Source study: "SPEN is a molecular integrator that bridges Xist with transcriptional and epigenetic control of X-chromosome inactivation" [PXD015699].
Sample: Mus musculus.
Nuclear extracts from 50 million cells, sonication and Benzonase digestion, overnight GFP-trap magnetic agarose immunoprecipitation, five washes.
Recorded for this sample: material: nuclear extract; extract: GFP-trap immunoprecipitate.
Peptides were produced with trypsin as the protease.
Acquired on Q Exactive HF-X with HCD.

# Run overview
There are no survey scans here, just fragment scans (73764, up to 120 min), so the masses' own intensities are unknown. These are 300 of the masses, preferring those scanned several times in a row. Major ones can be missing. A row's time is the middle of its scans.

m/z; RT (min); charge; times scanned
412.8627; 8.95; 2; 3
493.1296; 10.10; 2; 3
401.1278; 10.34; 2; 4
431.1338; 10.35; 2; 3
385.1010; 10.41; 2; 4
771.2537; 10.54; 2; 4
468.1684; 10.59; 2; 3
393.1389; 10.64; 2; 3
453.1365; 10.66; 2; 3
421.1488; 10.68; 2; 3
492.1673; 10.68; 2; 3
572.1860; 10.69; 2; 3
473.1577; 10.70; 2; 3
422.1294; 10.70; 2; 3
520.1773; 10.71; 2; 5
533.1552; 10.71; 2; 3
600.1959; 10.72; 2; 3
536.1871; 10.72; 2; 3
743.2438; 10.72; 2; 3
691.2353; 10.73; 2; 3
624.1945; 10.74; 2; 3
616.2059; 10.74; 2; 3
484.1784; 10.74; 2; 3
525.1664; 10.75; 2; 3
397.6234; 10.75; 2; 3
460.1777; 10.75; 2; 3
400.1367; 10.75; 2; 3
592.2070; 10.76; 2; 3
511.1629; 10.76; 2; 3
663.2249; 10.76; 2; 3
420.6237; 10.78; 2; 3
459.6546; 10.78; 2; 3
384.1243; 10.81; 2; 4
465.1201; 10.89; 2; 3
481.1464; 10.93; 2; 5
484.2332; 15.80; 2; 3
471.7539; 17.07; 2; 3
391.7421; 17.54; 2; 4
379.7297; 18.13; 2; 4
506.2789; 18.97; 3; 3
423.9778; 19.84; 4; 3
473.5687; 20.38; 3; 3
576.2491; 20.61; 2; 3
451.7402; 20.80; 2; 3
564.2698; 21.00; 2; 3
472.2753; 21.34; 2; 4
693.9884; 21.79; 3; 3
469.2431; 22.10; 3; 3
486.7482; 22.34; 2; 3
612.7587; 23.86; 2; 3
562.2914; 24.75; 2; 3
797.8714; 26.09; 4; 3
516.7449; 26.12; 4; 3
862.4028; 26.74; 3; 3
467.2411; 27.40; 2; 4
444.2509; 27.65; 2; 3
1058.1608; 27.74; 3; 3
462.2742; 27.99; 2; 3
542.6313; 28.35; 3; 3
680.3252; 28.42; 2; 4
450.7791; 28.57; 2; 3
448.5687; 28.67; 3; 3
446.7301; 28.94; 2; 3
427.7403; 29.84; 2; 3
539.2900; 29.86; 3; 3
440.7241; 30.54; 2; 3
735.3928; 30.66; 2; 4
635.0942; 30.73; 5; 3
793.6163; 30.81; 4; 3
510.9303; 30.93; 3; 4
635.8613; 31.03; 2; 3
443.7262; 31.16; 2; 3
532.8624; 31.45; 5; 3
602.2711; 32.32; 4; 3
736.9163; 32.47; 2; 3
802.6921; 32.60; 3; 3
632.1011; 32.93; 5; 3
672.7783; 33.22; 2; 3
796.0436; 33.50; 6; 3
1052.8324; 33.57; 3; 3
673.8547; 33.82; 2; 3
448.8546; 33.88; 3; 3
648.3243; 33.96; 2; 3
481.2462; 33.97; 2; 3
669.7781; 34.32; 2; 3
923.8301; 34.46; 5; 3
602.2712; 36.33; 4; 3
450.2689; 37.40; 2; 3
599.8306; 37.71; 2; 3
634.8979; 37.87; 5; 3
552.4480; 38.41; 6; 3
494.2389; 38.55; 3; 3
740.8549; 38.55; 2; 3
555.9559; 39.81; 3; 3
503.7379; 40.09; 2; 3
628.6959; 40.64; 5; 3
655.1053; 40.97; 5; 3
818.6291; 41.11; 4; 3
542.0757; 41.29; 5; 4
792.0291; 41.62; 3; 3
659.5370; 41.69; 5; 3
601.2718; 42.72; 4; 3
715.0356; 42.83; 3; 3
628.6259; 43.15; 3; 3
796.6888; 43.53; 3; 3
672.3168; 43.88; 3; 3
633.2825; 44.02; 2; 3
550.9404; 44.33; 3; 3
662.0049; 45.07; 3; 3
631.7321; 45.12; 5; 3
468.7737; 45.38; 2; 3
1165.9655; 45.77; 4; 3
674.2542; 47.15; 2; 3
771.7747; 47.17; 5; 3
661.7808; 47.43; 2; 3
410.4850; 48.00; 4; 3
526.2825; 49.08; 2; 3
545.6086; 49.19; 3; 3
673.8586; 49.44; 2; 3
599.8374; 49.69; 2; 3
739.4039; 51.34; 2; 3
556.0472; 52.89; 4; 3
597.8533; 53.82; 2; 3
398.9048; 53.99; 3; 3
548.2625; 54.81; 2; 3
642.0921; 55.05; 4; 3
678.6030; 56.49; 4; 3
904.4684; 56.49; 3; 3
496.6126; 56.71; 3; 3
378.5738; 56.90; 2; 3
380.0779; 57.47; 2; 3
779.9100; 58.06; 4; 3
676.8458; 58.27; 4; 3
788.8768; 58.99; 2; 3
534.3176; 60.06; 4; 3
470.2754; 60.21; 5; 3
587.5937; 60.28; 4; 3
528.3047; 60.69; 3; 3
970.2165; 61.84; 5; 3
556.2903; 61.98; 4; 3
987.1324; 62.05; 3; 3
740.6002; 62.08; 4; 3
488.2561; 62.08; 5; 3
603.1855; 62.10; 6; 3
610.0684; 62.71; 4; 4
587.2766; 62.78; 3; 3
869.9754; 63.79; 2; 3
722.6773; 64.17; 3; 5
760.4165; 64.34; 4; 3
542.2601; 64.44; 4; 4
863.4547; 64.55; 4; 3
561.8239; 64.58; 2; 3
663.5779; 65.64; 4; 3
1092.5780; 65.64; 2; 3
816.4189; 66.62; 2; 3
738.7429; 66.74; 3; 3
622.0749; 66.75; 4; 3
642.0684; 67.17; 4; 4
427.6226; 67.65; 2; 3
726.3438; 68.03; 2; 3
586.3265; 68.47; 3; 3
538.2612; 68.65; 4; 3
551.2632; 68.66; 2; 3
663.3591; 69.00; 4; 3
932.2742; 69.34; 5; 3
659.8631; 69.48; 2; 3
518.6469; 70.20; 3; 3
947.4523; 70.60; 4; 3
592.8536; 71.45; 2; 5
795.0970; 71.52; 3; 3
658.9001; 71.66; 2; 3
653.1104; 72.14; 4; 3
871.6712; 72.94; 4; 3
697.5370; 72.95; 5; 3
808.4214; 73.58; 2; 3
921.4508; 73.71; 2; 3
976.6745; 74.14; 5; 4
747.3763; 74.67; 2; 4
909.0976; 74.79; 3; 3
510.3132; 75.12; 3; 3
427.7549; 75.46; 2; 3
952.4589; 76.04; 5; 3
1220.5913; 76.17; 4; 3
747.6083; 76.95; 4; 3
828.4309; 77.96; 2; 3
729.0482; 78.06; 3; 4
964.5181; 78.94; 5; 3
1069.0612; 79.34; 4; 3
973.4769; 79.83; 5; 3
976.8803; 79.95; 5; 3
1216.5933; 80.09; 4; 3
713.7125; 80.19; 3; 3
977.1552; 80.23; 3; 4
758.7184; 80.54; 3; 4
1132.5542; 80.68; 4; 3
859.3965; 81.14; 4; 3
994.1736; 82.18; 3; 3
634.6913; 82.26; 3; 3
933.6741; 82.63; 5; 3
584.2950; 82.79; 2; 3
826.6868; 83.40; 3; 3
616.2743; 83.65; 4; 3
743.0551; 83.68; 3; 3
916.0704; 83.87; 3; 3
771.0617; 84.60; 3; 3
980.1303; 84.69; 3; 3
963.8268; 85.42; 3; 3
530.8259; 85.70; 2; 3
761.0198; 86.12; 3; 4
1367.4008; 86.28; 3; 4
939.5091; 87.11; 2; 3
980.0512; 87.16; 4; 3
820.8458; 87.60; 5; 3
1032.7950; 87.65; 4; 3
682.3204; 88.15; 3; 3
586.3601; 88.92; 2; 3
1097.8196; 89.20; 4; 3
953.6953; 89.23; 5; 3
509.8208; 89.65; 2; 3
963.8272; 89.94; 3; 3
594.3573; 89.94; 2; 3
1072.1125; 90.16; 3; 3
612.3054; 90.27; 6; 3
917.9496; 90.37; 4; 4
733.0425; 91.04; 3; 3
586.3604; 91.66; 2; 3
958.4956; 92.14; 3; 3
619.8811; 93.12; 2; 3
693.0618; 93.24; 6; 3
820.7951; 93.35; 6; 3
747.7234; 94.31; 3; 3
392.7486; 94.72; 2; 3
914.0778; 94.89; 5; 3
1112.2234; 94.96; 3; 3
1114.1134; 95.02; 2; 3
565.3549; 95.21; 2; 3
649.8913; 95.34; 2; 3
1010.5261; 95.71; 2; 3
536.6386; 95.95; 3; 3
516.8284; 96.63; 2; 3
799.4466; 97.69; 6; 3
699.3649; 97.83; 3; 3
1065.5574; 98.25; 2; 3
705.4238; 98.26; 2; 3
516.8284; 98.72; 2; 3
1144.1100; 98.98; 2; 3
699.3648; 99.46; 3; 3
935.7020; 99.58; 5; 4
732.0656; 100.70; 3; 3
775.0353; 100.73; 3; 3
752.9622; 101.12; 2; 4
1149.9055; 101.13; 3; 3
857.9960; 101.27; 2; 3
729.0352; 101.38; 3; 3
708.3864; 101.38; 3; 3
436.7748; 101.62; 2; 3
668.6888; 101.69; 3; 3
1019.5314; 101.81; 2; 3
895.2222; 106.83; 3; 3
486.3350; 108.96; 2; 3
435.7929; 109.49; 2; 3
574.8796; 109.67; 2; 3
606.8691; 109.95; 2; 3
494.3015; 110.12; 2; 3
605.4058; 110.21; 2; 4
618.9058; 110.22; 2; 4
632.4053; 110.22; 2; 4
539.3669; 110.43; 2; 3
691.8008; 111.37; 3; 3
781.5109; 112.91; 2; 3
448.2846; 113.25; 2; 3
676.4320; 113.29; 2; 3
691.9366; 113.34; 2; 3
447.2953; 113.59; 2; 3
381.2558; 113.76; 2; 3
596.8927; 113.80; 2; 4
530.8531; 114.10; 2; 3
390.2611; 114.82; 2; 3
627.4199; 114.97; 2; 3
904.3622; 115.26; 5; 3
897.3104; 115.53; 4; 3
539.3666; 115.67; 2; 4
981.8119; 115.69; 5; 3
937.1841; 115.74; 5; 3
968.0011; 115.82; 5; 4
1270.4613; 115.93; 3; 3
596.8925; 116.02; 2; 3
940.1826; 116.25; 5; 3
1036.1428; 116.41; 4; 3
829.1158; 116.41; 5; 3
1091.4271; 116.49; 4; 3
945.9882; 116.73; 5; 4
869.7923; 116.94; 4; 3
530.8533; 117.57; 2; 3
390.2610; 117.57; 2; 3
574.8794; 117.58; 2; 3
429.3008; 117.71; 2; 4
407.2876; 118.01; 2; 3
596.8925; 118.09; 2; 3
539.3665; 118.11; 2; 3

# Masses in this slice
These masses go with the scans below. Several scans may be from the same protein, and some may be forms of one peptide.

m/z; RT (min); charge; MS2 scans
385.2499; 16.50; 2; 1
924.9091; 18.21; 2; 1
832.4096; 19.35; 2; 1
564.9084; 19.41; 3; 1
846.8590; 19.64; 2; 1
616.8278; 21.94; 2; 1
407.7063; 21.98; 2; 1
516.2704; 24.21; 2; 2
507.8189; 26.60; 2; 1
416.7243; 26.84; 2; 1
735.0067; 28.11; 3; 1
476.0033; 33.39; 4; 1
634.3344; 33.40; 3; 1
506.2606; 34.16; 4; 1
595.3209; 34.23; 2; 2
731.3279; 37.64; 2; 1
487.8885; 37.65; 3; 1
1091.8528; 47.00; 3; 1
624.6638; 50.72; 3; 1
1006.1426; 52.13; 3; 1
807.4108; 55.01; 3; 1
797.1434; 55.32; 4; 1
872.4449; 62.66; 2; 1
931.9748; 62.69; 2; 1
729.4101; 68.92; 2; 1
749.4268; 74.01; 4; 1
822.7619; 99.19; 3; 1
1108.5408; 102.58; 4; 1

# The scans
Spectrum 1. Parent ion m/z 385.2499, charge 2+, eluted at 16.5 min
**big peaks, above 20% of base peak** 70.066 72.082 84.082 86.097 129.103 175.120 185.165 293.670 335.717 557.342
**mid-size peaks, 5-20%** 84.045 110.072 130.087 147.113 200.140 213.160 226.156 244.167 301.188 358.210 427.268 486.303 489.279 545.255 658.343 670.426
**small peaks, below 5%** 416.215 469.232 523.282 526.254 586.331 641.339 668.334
Assignment: VLAKNPK
Confidence in the match: high, 99%
Peak labels: 70.066 (P immonium); 72.082 (V immonium); 84.082 (K-NH3 immonium); 86.097 (L/I immonium); 129.103 (y_1-H2O); 130.087 (y_1-NH3); 147.113 (y_1); 185.165 (a_2); 200.140 (int. AK); 213.160 (b_2); 226.156 (y_2-H2O); 244.167 (y_2); 335.717 (y_6++); 358.210 (y_3); 427.268 (int. LAKN); 486.303 (y_4); 557.342 (y_5); 670.426 (y_6)

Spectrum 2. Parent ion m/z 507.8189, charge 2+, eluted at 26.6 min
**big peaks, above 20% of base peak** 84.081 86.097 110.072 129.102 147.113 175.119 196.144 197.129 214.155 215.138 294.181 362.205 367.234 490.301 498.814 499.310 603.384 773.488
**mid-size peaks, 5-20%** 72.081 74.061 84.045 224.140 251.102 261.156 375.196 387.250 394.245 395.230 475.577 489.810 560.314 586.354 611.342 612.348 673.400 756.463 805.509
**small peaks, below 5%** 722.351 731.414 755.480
Assignment: QIGIIKTNK
Confidence in the match: high, 99%
Peak labels: 74.061 (T immonium); 84.045 (Q-NH3 immonium); 84.081 (K-NH3 immonium); 86.097 (L/I immonium); 129.102 (y_1-H2O); 147.113 (y_1); 214.155 (a_2); 224.140 (b_2-H2O); 261.156 (y_2); 362.205 (y_3); 387.250 (y_7++); 394.245 (b_4-H2O); 395.230 (b_4-NH3); 490.301 (y_4); 498.814 (p-H2O++); 499.310 (p-NH3++); 586.354 (y_5-NH3); 603.384 (y_5); 755.480 (y_7-H2O); 756.463 (y_7-NH3); 773.488 (y_7)

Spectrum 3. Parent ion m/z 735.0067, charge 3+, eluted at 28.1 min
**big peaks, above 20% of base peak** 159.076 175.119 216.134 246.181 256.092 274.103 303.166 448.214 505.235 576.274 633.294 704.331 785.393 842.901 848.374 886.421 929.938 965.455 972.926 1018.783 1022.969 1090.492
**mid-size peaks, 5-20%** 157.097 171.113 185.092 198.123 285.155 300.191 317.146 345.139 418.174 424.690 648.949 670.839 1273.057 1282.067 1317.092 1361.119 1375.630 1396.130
Assignment: GTDASSDTQEAVNRHGAMEVK
Confidence in the match: fairly high, 90%
Peak labels: 159.076 (b_2); 246.181 (y_2); 256.092 (b_3-H2O); 274.103 (b_3); 285.155 (int. AVN); 317.146 (a_4); 345.139 (b_4); 670.839 (y_12++); 785.393 (y_14++); 842.901 (y_15++); 886.421 (y_16++); 929.938 (y_17++); 965.455 (y_18++); 1022.969 (y_19++)

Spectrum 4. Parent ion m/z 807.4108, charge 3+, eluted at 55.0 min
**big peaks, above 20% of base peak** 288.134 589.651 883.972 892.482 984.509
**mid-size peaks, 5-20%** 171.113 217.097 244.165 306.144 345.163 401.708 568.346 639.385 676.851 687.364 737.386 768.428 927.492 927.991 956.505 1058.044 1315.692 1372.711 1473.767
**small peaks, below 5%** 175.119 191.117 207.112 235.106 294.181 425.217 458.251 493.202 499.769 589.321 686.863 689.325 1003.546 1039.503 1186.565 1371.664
Assignment: FSAFGGSPPVTGPGSASALRSPTSGK
Confidence in the match: fairly high, 90%
Peak labels: 207.112 (a_2); 217.097 (b_2-H2O); 235.106 (b_2); 288.134 (b_3-H2O); 294.181 (int. PPV); 306.144 (b_3); 686.863 (y_15++); 687.364 (y_15++ 13C); 737.386 (y_16++); 883.972 (y_19++); 927.492 (y_20++); 927.991 (y_20++ 13C); 984.509 (y_22++); 1003.546 (y_10); 1058.044 (y_23++); 1315.692 (y_14); 1372.711 (y_15); 1473.767 (y_16)

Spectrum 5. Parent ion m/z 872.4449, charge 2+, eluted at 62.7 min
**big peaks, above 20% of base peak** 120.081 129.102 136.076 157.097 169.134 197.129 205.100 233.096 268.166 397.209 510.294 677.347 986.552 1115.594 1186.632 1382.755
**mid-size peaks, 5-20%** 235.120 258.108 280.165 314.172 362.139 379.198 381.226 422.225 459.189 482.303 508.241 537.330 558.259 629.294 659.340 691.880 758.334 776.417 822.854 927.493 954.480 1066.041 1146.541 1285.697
Assignment: TMEPVAELPVPSATSSK
Confidence in the match: high, 98%
Peak labels: 129.102 (y_1-H2O); 169.134 (int. PV-CO); 197.129 (int. PV); 205.100 (a_2); 233.096 (b_2); 268.166 (int. PVA); 314.172 (int. AEL); 362.139 (b_3); 397.209 (int. EPVA); 422.225 (y_4); 459.189 (b_4); 510.294 (int. PVAEL); 558.259 (b_5); 629.294 (b_6); 659.340 (y_7-H2O); 677.347 (y_7); 691.880 (y_14++); 758.334 (b_7); 776.417 (y_8); 986.552 (y_10); 1115.594 (y_11); 1186.632 (y_12); 1285.697 (y_13); 1382.755 (y_14)

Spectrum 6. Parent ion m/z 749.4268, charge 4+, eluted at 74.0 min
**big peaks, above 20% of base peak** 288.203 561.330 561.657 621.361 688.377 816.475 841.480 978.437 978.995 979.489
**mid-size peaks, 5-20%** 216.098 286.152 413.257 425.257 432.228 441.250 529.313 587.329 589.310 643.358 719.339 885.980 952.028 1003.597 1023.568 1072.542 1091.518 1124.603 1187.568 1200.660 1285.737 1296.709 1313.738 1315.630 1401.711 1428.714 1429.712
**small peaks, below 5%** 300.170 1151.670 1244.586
Assignment: QGPPRPPYPPLLPPVFPPPTPPPQVRR
Confidence in the match: low, 60%
Peak labels: 413.257 (y_3-NH3); 425.257 (y_7++); 561.330 (y_15+++); 621.361 (y_11++); 841.480 (y_15++); 1200.660 (b_11); 1285.737 (a_12); 1296.709 (b_12-NH3); 1313.738 (b_12)
Likely also present: REPFLLSGGDDGALKVWDLR/3 at m/z 748.73, with 286.152 (b_2); 288.203 (y_2); 589.310 (y_4); 643.358 (b_5); 688.377 (y_5); 816.475 (y_6); 1072.542 (b_10); 1187.568 (b_11); 1244.586 (b_12); 1315.630 (b_13); 1401.711 (y_13); 1428.714 (b_14)

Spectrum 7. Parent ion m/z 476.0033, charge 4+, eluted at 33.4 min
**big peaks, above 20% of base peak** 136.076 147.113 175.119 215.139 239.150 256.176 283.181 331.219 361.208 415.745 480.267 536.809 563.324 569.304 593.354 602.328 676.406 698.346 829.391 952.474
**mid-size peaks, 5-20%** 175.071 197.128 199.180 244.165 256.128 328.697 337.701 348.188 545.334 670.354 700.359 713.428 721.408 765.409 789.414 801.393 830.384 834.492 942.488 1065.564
Assignment: VRPSEEMIELEKERR
Confidence in the match: high, 99%
Peak labels: 175.119 (y_1); 239.150 (b_2-NH3); 256.176 (b_2); 331.219 (y_2); 415.745 (y_6++); 480.267 (y_7++); 536.809 (y_8++); 569.304 (b_5); 602.328 (y_9++); 670.354 (a_6); 698.346 (b_6); 801.393 (a_7); 829.391 (b_7)

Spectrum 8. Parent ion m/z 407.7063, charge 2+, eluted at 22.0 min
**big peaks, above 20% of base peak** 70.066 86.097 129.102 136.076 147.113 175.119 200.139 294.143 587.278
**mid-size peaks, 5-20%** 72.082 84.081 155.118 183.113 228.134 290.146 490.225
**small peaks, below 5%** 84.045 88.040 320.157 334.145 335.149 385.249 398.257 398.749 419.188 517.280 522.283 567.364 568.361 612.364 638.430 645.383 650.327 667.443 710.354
Assignment: NLPAEDR
Confidence in the match: high, 99%
Peak labels: 70.066 (P immonium); 84.045 (E-H2O immonium); 86.097 (L/I immonium); 88.040 (D immonium); 175.119 (y_1); 200.139 (a_2); 228.134 (b_2); 290.146 (y_2); 294.143 (y_5++); 419.188 (y_3); 490.225 (y_4); 587.278 (y_5)

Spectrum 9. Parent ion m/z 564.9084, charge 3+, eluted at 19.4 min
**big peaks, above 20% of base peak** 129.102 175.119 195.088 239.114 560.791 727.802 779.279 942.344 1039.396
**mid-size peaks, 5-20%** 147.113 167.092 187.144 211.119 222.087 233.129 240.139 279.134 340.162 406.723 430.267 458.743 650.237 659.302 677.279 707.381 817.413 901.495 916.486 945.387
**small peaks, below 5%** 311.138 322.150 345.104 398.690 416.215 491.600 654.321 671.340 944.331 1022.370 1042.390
Assignment: THTGEKPYECPDCGR
Confidence in the match: high, 99%
Peak labels: 175.119 (y_1); 211.119 (a_2); 239.114 (b_2); 322.150 (b_3-H2O); 340.162 (b_3); 416.215 (int. TGEK); 650.237 (y_6); 654.321 (b_6); 677.279 (y_12++); 727.802 (y_13++); 779.279 (y_7); 942.344 (y_8); 1022.370 (y_9-NH3); 1039.396 (y_9)

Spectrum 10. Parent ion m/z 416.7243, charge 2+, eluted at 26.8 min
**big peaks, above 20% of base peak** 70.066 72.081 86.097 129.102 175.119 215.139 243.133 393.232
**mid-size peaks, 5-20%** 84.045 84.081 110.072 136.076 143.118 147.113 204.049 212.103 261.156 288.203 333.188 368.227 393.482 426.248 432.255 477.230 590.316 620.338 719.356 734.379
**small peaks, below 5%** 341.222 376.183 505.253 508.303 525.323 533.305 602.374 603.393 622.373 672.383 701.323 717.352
Assignment: LEITDNK
Confidence in the match: high, 99%
Peak labels: 84.045 (E-H2O immonium); 84.081 (K-NH3 immonium); 86.097 (L/I immonium); 129.102 (y_1-H2O); 147.113 (y_1); 215.139 (a_2); 243.133 (b_2); 261.156 (y_2); 376.183 (y_3); 477.230 (y_4); 590.316 (y_5); 719.356 (y_6)

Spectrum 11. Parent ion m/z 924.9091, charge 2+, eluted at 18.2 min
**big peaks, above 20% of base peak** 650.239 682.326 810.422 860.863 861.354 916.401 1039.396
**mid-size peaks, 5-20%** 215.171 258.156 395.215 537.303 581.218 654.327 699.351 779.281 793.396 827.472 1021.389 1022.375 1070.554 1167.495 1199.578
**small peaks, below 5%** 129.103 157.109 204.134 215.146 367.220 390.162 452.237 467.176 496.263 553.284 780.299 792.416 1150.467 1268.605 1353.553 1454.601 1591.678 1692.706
Against scan 9, this peptide measures about 156.10 Da heavier. The peaks in common include that scan's y_6, y_7 and y_9. Shifted by that mass: scan 9's b_2 to 395.215 (b_3 here), b_3 to 496.263 (b_4 here), b_6 to 810.422 (b_7 here).
Assignment: RTHTGEKPYECPDCGR
Confidence in the match: high, 99%
Peak labels: 157.109 (y_1-H2O); 258.156 (b_2); 367.220 (a_3); 395.215 (b_3); 496.263 (b_4); 553.284 (b_5); 650.239 (y_6); 654.327 (a_6); 682.326 (b_6); 779.281 (y_7); 792.416 (b_7-H2O); 793.396 (b_7-NH3); 810.422 (b_7); 916.401 (p-NH3++); 1021.389 (y_9-H2O); 1022.375 (y_9-NH3); 1039.396 (y_9); 1150.467 (y_10-NH3); 1167.495 (y_10); 1199.578 (b_10); 1353.553 (y_12); 1454.601 (y_13); 1591.678 (y_14); 1692.706 (y_15)

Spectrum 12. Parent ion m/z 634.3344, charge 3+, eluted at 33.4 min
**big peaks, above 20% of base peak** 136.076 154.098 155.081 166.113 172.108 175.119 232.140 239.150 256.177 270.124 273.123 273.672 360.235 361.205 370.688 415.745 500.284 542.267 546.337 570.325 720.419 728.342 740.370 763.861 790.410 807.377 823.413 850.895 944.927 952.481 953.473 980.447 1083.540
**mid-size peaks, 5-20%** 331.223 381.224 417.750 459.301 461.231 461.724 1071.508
Same neutral mass as scan 7, in a different charge state and at about the same time. The peaks in common include scan 7's b_2, y_1, y_2 and y_6++.
Assignment: VRPSEEMIELEKERR
Confidence in the match: fairly high, 90%
Peak labels: 166.113 (y_2++); 175.119 (y_1); 239.150 (b_2-NH3); 256.177 (b_2); 331.223 (y_2); 415.745 (y_6++); 823.413 (y_13++); 1071.508 (b_9)

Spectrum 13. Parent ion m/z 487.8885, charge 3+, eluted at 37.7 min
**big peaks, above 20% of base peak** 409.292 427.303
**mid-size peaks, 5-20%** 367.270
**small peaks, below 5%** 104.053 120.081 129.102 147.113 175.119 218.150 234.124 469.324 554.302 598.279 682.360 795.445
Assignment: RYFMQEEMEAK
Confidence in the match: fairly high, 90%
Peak labels: 104.053 (M immonium); 120.081 (F immonium); 129.102 (y_1-H2O); 147.113 (y_1); 218.150 (y_2); 234.124 (b_3++); 598.279 (b_4)

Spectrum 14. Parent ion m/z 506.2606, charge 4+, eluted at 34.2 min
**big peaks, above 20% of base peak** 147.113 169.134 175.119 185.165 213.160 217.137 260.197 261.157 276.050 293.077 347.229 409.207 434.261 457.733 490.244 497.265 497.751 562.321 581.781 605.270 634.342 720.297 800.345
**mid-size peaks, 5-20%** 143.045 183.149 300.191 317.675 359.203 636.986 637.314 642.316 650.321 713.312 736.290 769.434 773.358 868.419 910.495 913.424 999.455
Assignment: LMQEREVPEYLHHVNK
Confidence in the match: fairly high, 90%
Peak labels: 147.113 (y_1); 217.137 (a_2); 261.157 (y_2); 317.675 (y_5++); 634.342 (y_5); 636.986 (y_15+++); 637.314 (y_15+++ 13C); 910.495 (y_7)

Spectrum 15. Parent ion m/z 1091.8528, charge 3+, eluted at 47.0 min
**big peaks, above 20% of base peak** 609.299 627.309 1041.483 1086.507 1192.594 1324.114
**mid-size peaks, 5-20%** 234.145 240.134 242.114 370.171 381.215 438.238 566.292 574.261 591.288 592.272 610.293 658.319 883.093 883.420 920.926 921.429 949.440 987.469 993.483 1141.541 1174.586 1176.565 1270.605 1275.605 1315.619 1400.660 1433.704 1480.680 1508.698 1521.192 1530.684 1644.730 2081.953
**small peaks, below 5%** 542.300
Assignment: EKGPSQPPTAAQPSGPVNMEETRPEGGYFSK
Confidence in the match: fairly high, 90%
Peak labels: 234.145 (y_2); 240.134 (b_2-H2O); 242.114 (int. GPS); 370.171 (int. GPSQ); 381.215 (y_3); 566.292 (int. PPTAAQ); 609.299 (b_6-H2O); 627.309 (b_6); 658.319 (y_6); 920.926 (y_16++); 921.429 (y_16++ 13C); 949.440 (y_17++); 1041.483 (y_19++); 1174.586 (b_12-H2O); 1192.594 (b_12); 1270.605 (y_11); 1275.605 (y_24++); 1315.619 (y_25-NH3++); 1324.114 (y_25++); 1433.704 (b_15); 1508.698 (y_29++); 1530.684 (y_13); 1644.730 (y_14); 2081.953 (y_19)

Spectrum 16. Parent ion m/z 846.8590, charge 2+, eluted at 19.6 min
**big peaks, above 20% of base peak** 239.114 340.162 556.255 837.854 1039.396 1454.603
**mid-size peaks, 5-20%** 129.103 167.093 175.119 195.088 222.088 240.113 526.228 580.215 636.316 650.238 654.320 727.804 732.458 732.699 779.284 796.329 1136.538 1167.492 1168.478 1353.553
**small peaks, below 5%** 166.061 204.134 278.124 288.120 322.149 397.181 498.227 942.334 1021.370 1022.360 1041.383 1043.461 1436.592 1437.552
The same neutral mass as scan 9, at another charge and at about the same time. Recurring here: scan 9's b_3, b_6, y_1, y_6, y_7, y_8, y_9 and y_13++.
Assignment: THTGEKPYECPDCGR
Confidence in the match: high, 99%
Peak labels: 175.119 (y_1); 239.114 (b_2); 288.120 (int. TGE); 322.149 (b_3-H2O); 340.162 (b_3); 397.181 (b_4); 498.227 (a_5); 526.228 (b_5); 636.316 (b_6-H2O); 650.238 (y_6); 654.320 (b_6); 727.804 (y_13++); 779.284 (y_7); 796.329 (y_14++); 837.854 (p-H2O++); 942.334 (y_8); 1022.360 (y_9-NH3); 1039.396 (y_9); 1167.492 (y_10); 1353.553 (y_12); 1436.592 (y_13-H2O); 1454.603 (y_13)

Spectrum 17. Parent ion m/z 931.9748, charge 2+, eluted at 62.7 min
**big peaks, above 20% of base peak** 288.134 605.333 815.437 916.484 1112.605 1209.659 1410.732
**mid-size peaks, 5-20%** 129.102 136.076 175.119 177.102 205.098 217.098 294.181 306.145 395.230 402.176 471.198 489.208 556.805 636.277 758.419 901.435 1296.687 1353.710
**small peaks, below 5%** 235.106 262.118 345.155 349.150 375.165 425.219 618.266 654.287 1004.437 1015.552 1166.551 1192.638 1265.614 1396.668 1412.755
Compared with scan 4, this peptide measures about 557.28 Da lighter. Shared peaks include that scan's b_2 and b_3. Moved by the same mass, divided by the ion's charge: scan 4's y_14 to 758.419 (y_8 here), y_15 to 815.437 (y_9 here), y_16 to 916.484 (y_10 here), y_19++ to 605.333 (y_13++ here).
Assignment: FSAFGGSPPVTGPGSASALR
Confidence in the match: high, 99%
Peak labels: 175.119 (y_1); 177.102 (int. FG-CO); 205.098 (int. FG); 217.098 (b_2-H2O); 235.106 (b_2); 262.118 (int. FGG); 288.134 (b_3-H2O); 294.181 (int. PPV); 306.145 (b_3); 349.150 (int. FGGS); 395.230 (int. PPVT); 556.805 (y_12++); 605.333 (y_13++); 636.277 (b_7-H2O); 654.287 (b_7); 758.419 (y_8); 815.437 (y_9); 916.484 (y_10); 1015.552 (y_11); 1112.605 (y_12); 1192.638 (y_13-NH3); 1209.659 (y_13); 1296.687 (y_14); 1353.710 (y_15); 1410.732 (y_16)

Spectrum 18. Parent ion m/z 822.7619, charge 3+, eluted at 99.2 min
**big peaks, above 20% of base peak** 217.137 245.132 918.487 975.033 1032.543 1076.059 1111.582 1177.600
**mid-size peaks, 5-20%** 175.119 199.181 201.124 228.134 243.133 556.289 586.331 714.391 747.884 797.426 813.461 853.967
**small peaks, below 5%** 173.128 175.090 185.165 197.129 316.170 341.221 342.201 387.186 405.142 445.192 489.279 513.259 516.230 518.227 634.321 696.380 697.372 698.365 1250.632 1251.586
Assignment: IMASDLEIVNILERSPESFFR
Confidence in the match: high, 99%
Peak labels: 175.119 (y_1); 217.137 (a_2); 228.134 (int. NI); 243.133 (int. LE); 245.132 (b_2); 316.170 (b_3); 341.221 (int. NIL); 342.201 (int. EIV); 387.186 (int. ASDL); 405.142 (int. MASD); 445.192 (int. SDLE); 513.259 (y_8++); 518.227 (b_5); 556.289 (y_4); 634.321 (y_10++); 747.884 (y_12++); 797.426 (y_13++); 853.967 (y_14++); 918.487 (y_15++); 975.033 (y_16++); 1032.543 (y_17++); 1076.059 (y_18++); 1111.582 (y_19++); 1250.632 (y_10-NH3)

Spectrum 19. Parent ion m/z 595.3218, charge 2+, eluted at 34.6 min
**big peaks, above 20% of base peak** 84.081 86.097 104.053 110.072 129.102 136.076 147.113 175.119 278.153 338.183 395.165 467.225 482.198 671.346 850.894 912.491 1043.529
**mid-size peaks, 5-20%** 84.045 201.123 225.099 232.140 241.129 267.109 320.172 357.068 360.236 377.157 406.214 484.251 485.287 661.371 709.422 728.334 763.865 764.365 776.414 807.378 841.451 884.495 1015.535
Assignment: TRGLQDLGAMK
Confidence in the match: high, 99%
Peak labels: 84.045 (Q-NH3 immonium); 84.081 (K-NH3 immonium); 86.097 (L/I immonium); 104.053 (M immonium); 129.102 (y_1-H2O); 147.113 (y_1); 241.129 (b_2-NH3); 278.153 (y_2); 406.214 (y_4); 671.346 (b_6); 841.451 (b_8); 884.495 (a_9); 912.491 (b_9); 1015.535 (a_10); 1043.529 (b_10)

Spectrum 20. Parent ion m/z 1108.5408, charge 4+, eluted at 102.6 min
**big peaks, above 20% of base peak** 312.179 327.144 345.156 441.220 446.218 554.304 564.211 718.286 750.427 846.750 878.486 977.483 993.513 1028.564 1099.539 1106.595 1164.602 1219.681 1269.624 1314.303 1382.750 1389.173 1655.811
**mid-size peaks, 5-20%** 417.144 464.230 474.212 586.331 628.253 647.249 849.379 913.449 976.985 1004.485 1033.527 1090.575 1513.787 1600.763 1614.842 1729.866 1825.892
Assignment: WGTFPLGRLPGQTEDPAELMLDNYDTMYLLDQPVIEHR
Confidence in the match: fairly high, 90%
Peak labels: 312.179 (y_2); 327.144 (b_3-H2O); 345.156 (b_3); 441.220 (y_3); 474.212 (b_4-H2O); 554.304 (y_4); 750.427 (y_6); 878.486 (y_7); 976.985 (b_18++); 977.483 (b_18++ 13C); 993.513 (y_8); 1028.564 (b_9); 1033.527 (b_19++); 1106.595 (y_9); 1219.681 (y_10); 1382.750 (y_11); 1513.787 (y_12); 1614.842 (y_13); 1655.811 (b_15); 1729.866 (y_14)

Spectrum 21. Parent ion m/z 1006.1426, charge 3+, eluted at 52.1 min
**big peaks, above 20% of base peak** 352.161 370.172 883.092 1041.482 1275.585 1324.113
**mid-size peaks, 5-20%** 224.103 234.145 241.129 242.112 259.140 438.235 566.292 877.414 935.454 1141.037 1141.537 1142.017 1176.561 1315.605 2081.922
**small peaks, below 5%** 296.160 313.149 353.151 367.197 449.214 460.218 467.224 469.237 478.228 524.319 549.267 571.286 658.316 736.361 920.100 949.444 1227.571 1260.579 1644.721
Compared with scan 15, this peptide measures about 257.13 Da lighter. The peaks in common include that scan's y_2, y_6, y_14, y_17++, y_19, y_19++, y_24++ and y_25++. Shifted by that mass: scan 15's b_6 to 370.172 (b_4 here), b_12 to 935.454 (b_10 here), b_15 to 1176.561 (b_13 here).
Assignment: GPSQPPTAAQPSGPVNMEETRPEGGYFSK
Confidence in the match: fairly high, 90%
Peak labels: 224.103 (b_3-H2O); 234.145 (y_2); 242.112 (b_3); 296.160 (int. PPT); 313.149 (int. PSQ); 352.161 (b_4-H2O); 353.151 (b_4-NH3); 367.197 (int. PPTA); 370.172 (b_4); 438.235 (int. PPTAA); 449.214 (b_5-H2O); 467.224 (b_5); 469.237 (int. PTAAQ); 566.292 (int. PPTAAQ); 571.286 (y_10++); 658.316 (y_6); 736.361 (b_8); 935.454 (b_10); 949.444 (y_17++); 1041.482 (y_19++); 1141.037 (y_21++); 1141.537 (y_21++ 13C); 1176.561 (b_13); 1275.585 (y_24++); 1315.605 (y_25-NH3++); 1324.113 (y_25++); 1644.721 (y_14); 2081.922 (y_19)

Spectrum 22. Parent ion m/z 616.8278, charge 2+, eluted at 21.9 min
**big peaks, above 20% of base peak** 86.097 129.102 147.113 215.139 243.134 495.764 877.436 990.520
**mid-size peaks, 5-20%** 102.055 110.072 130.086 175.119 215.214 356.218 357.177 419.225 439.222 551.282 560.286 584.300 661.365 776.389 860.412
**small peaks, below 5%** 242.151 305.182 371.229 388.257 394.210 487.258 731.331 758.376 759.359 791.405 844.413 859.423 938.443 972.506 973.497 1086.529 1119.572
Against scan 10, the neutral mass is about 400.21 Da heavier. Recurring here: scan 10's b_2 and y_1. Moved by the same mass: scan 10's y_2 to 661.365 (y_6 here), y_3 to 776.389 (y_7 here), y_4 to 877.436 (y_8 here), y_5 to 990.520 (y_9 here), y_6 to 1119.572 (y_10 here).
Assignment: LEITDNKNSAK
Confidence in the match: high, 99%
Peak labels: 86.097 (L/I immonium); 102.055 (E immonium); 129.102 (y_1-H2O); 130.086 (y_1-NH3); 147.113 (y_1); 215.139 (a_2); 243.134 (b_2); 305.182 (y_3); 356.218 (b_3); 419.225 (y_4); 439.222 (y_8++); 495.764 (y_9++); 551.282 (y_10-H2O++); 560.286 (y_10++); 661.365 (y_6); 758.376 (y_7-H2O); 759.359 (y_7-NH3); 776.389 (y_7); 859.423 (y_8-H2O); 860.412 (y_8-NH3); 877.436 (y_8); 972.506 (y_9-H2O); 973.497 (y_9-NH3); 990.520 (y_9); 1119.572 (y_10)

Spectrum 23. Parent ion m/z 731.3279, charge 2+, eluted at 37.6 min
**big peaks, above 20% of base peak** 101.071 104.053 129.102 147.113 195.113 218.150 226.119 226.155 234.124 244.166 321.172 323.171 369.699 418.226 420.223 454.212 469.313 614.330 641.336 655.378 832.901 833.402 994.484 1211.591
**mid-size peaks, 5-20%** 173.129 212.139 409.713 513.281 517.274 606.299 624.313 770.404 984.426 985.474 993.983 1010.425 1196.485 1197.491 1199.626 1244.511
Assignment: RYFMQEEMEAK
Confidence in the match: fairly high, 90%
Peak labels: 101.071 (Q immonium); 104.053 (M immonium); 129.102 (y_1-H2O); 147.113 (y_1); 218.150 (y_2); 984.426 (b_7); 1244.511 (b_9)
Likely also present: KQQQQPPPPPQPPQMPEGSADGEPKPK/4 at m/z 730.37, with 244.166 (y_2); 469.313 (y_4); 513.281 (b_4); 641.336 (b_5); 655.378 (y_6); 770.404 (y_7); 1211.591 (y_12)

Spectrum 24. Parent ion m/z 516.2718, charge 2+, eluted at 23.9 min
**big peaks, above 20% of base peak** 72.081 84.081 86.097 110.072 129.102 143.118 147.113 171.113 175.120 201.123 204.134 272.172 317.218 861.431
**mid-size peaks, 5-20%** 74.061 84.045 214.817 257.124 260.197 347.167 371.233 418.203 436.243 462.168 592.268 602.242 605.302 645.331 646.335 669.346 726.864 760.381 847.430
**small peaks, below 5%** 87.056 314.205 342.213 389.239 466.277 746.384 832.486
Assignment: AVTNEQELK
Confidence in the match: high, 99%
Peak labels: 72.081 (V immonium); 74.061 (T immonium); 84.045 (E-H2O immonium); 84.081 (K-NH3 immonium); 86.097 (L/I immonium); 87.056 (N immonium); 129.102 (y_1-H2O); 143.118 (a_2); 147.113 (y_1); 171.113 (b_2); 201.123 (int. VT); 260.197 (y_2); 371.233 (y_3-H2O); 389.239 (y_3); 646.335 (y_5); 760.381 (y_6); 861.431 (y_7)

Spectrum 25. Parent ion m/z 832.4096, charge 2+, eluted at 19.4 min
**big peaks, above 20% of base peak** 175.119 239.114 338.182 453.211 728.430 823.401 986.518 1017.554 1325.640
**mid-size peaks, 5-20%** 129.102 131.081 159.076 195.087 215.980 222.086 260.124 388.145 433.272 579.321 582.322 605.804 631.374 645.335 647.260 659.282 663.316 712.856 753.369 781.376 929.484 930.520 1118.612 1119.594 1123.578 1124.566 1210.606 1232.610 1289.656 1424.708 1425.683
Assignment: SATDGNTSTTPPTSAKK
Confidence in the match: high, 99%
Peak labels: 129.102 (y_1-H2O); 131.081 (a_2); 159.076 (b_2); 260.124 (b_3); 388.145 (int. TDGN); 433.272 (y_4); 582.322 (int. PPTSAK); 631.374 (y_6); 645.335 (y_13++); 647.260 (b_7); 728.430 (y_7); 753.369 (y_15++); 823.401 (p-H2O++); 930.520 (y_9); 1017.554 (y_10); 1118.612 (y_11); 1289.656 (y_13)

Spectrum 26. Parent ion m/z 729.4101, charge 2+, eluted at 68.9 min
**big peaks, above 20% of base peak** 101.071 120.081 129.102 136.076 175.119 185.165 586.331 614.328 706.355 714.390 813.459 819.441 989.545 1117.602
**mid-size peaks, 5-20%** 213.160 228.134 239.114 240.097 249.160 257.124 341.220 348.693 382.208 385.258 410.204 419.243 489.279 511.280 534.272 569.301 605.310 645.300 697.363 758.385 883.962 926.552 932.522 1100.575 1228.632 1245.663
Assignment: LVQQGLLTADMLR
Confidence in the match: high, 99%
Peak labels: 101.071 (Q immonium); 175.119 (y_1); 185.165 (a_2); 213.160 (b_2); 341.220 (b_3); 419.243 (y_3); 534.272 (y_4); 605.310 (y_5); 614.328 (y_11-H2O++); 706.355 (y_6); 819.441 (y_7); 932.522 (y_8); 989.545 (y_9); 1100.575 (y_10-NH3); 1117.602 (y_10); 1228.632 (y_11-NH3); 1245.663 (y_11)

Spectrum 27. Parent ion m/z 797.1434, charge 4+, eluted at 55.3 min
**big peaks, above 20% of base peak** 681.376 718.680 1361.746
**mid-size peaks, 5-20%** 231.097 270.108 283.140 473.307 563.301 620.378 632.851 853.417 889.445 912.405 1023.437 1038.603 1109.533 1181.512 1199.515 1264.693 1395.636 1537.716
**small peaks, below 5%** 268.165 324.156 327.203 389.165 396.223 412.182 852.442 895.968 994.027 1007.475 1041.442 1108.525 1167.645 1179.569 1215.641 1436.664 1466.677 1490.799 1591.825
Assignment: GTETSQVEHTEPVAQTEPPEGTFLFPTKK
Confidence in the match: fairly high, 90%
Peak labels: 231.097 (int. TE); 268.165 (int. PVA); 270.108 (b_3-H2O); 324.156 (int. EPP); 327.203 (int. PTK); 389.165 (b_4); 396.223 (int. PVAQ); 473.307 (y_4); 620.378 (y_5); 632.851 (y_11++); 681.376 (y_12++); 895.968 (y_16++); 994.027 (y_18++); 1038.603 (y_9); 1167.645 (y_10); 1181.512 (b_11-H2O); 1199.515 (b_11); 1264.693 (y_11); 1361.746 (y_12); 1395.636 (b_13); 1466.677 (b_14); 1490.799 (y_13); 1591.825 (y_14)

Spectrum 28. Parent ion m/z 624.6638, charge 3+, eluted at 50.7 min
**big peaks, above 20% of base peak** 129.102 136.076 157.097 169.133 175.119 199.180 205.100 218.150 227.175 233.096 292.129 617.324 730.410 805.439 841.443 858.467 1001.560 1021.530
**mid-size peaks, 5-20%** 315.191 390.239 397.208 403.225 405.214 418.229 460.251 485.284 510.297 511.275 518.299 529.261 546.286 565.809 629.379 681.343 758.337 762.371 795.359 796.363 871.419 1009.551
Against scan 5, the neutral mass is about 128.09 Da heavier. Shared peaks include scan 5's b_2 and b_7. Moved by the same mass: that scan's y_7 to 805.439 (y_8 here).
Assignment: TMEPVAELPVPSATSSKK
Confidence in the match: low, 60%
Peak labels: 129.102 (y_1-H2O); 205.100 (a_2); 233.096 (b_2); 403.225 (y_8++); 758.337 (b_7); 805.439 (y_8); 871.419 (b_8); 1001.560 (y_10)

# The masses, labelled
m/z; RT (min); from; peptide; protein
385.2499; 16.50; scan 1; VLAKNPK; Cul4b
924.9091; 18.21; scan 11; RTHTGEKPYECPDCGR; Zfp819
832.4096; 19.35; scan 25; SATDGNTSTTPPTSAKK; Cul4b
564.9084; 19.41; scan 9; THTGEKPYECPDCGR; Zfp819
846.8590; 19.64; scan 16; THTGEKPYECPDCGR; Zfp819
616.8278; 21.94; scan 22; LEITDNKNSAK; Prp4k
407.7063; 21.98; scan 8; NLPAEDR; Pakap
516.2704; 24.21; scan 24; AVTNEQELK; Mterf1a (or a close relative)
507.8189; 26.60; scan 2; QIGIIKTNK; Fus
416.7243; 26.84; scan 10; LEITDNK; Prp4k
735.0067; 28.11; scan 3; GTDASSDTQEAVNRHGAMEVK; Polr1g
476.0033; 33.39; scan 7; VRPSEEMIELEKERR; Pakap
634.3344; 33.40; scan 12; VRPSEEMIELEKERR; Pakap
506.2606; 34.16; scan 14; LMQEREVPEYLHHVNK; Cul4b
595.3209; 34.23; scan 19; TRGLQDLGAMK; Cul4b
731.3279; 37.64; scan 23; RYFMQEEMEAK; Polr1g
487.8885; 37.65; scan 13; RYFMQEEMEAK; Polr1g
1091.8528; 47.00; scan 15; EKGPSQPPTAAQPSGPVNMEETRPEGGYFSK; Pakap
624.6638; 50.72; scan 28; TMEPVAELPVPSATSSKK (uncertain); Polr1g, if the peptide is right
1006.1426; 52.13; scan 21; GPSQPPTAAQPSGPVNMEETRPEGGYFSK; Pakap
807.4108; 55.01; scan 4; FSAFGGSPPVTGPGSASALRSPTSGK; Polr1g
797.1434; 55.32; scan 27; GTETSQVEHTEPVAQTEPPEGTFLFPTKK; Polr1g
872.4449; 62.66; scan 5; TMEPVAELPVPSATSSK; Polr1g
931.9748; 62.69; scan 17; FSAFGGSPPVTGPGSASALR; Polr1g
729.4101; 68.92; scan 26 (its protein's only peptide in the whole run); LVQQGLLTADMLR; Supv3l1 (rests on one peptide)
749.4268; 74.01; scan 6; QGPPRPPYPPLLPPVFPPPTPPPQVRR (uncertain); Cul4b, if the peptide is right
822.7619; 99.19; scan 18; IMASDLEIVNILERSPESFFR; Mterf1a (or a close relative)
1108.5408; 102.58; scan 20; WGTFPLGRLPGQTEDPAELMLDNYDTMYLLDQPVIEHR; Las1l

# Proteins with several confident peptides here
- Scans 1, 14, 19 and 25: 4 peptides of Cullin-4B (Cul4b, A2A432). These scans cover residues 61-71, 97-113, 461-476 and 849-855 of its 970 residues. Scan 6 may belong here too.
- Scans 3, 4, 5, 13, 17, 23 and 27: 6 peptides of DNA-directed RNA polymerase I subunit RPA34 (Polr1g, Q76KJ5). These scans cover residues 150-175, 182-202, 217-244 and 251-279 of its 399 residues. Scan 28 may belong here too.
- Scans 7, 8, 12, 15 and 21: 4 peptides of PALM2-AKAP2 fusion protein (Pakap, O54931). These scans cover residues 405-419, 859-865 and 869-899 of its 1089 residues.
- Scans 9, 11 and 16: 2 peptides of Zinc finger protein 819 (Zfp819, Q80V81). These scans cover residues 488-503 of its 607 residues.
- Scans 10 and 22: 2 peptides of Serine/threonine-protein kinase PRP4 homolog (Prp4k, Q61136). These scans cover residues 172-182 of its 1007 residues.
- Scans 18 and 24: 2 peptides of Transcription termination factor 1a, mitochondrial (Mterf1a, Q8CHZ9). These scans cover residues 82-90 and 131-151 of its 379 residues. Each could also come from a close relative.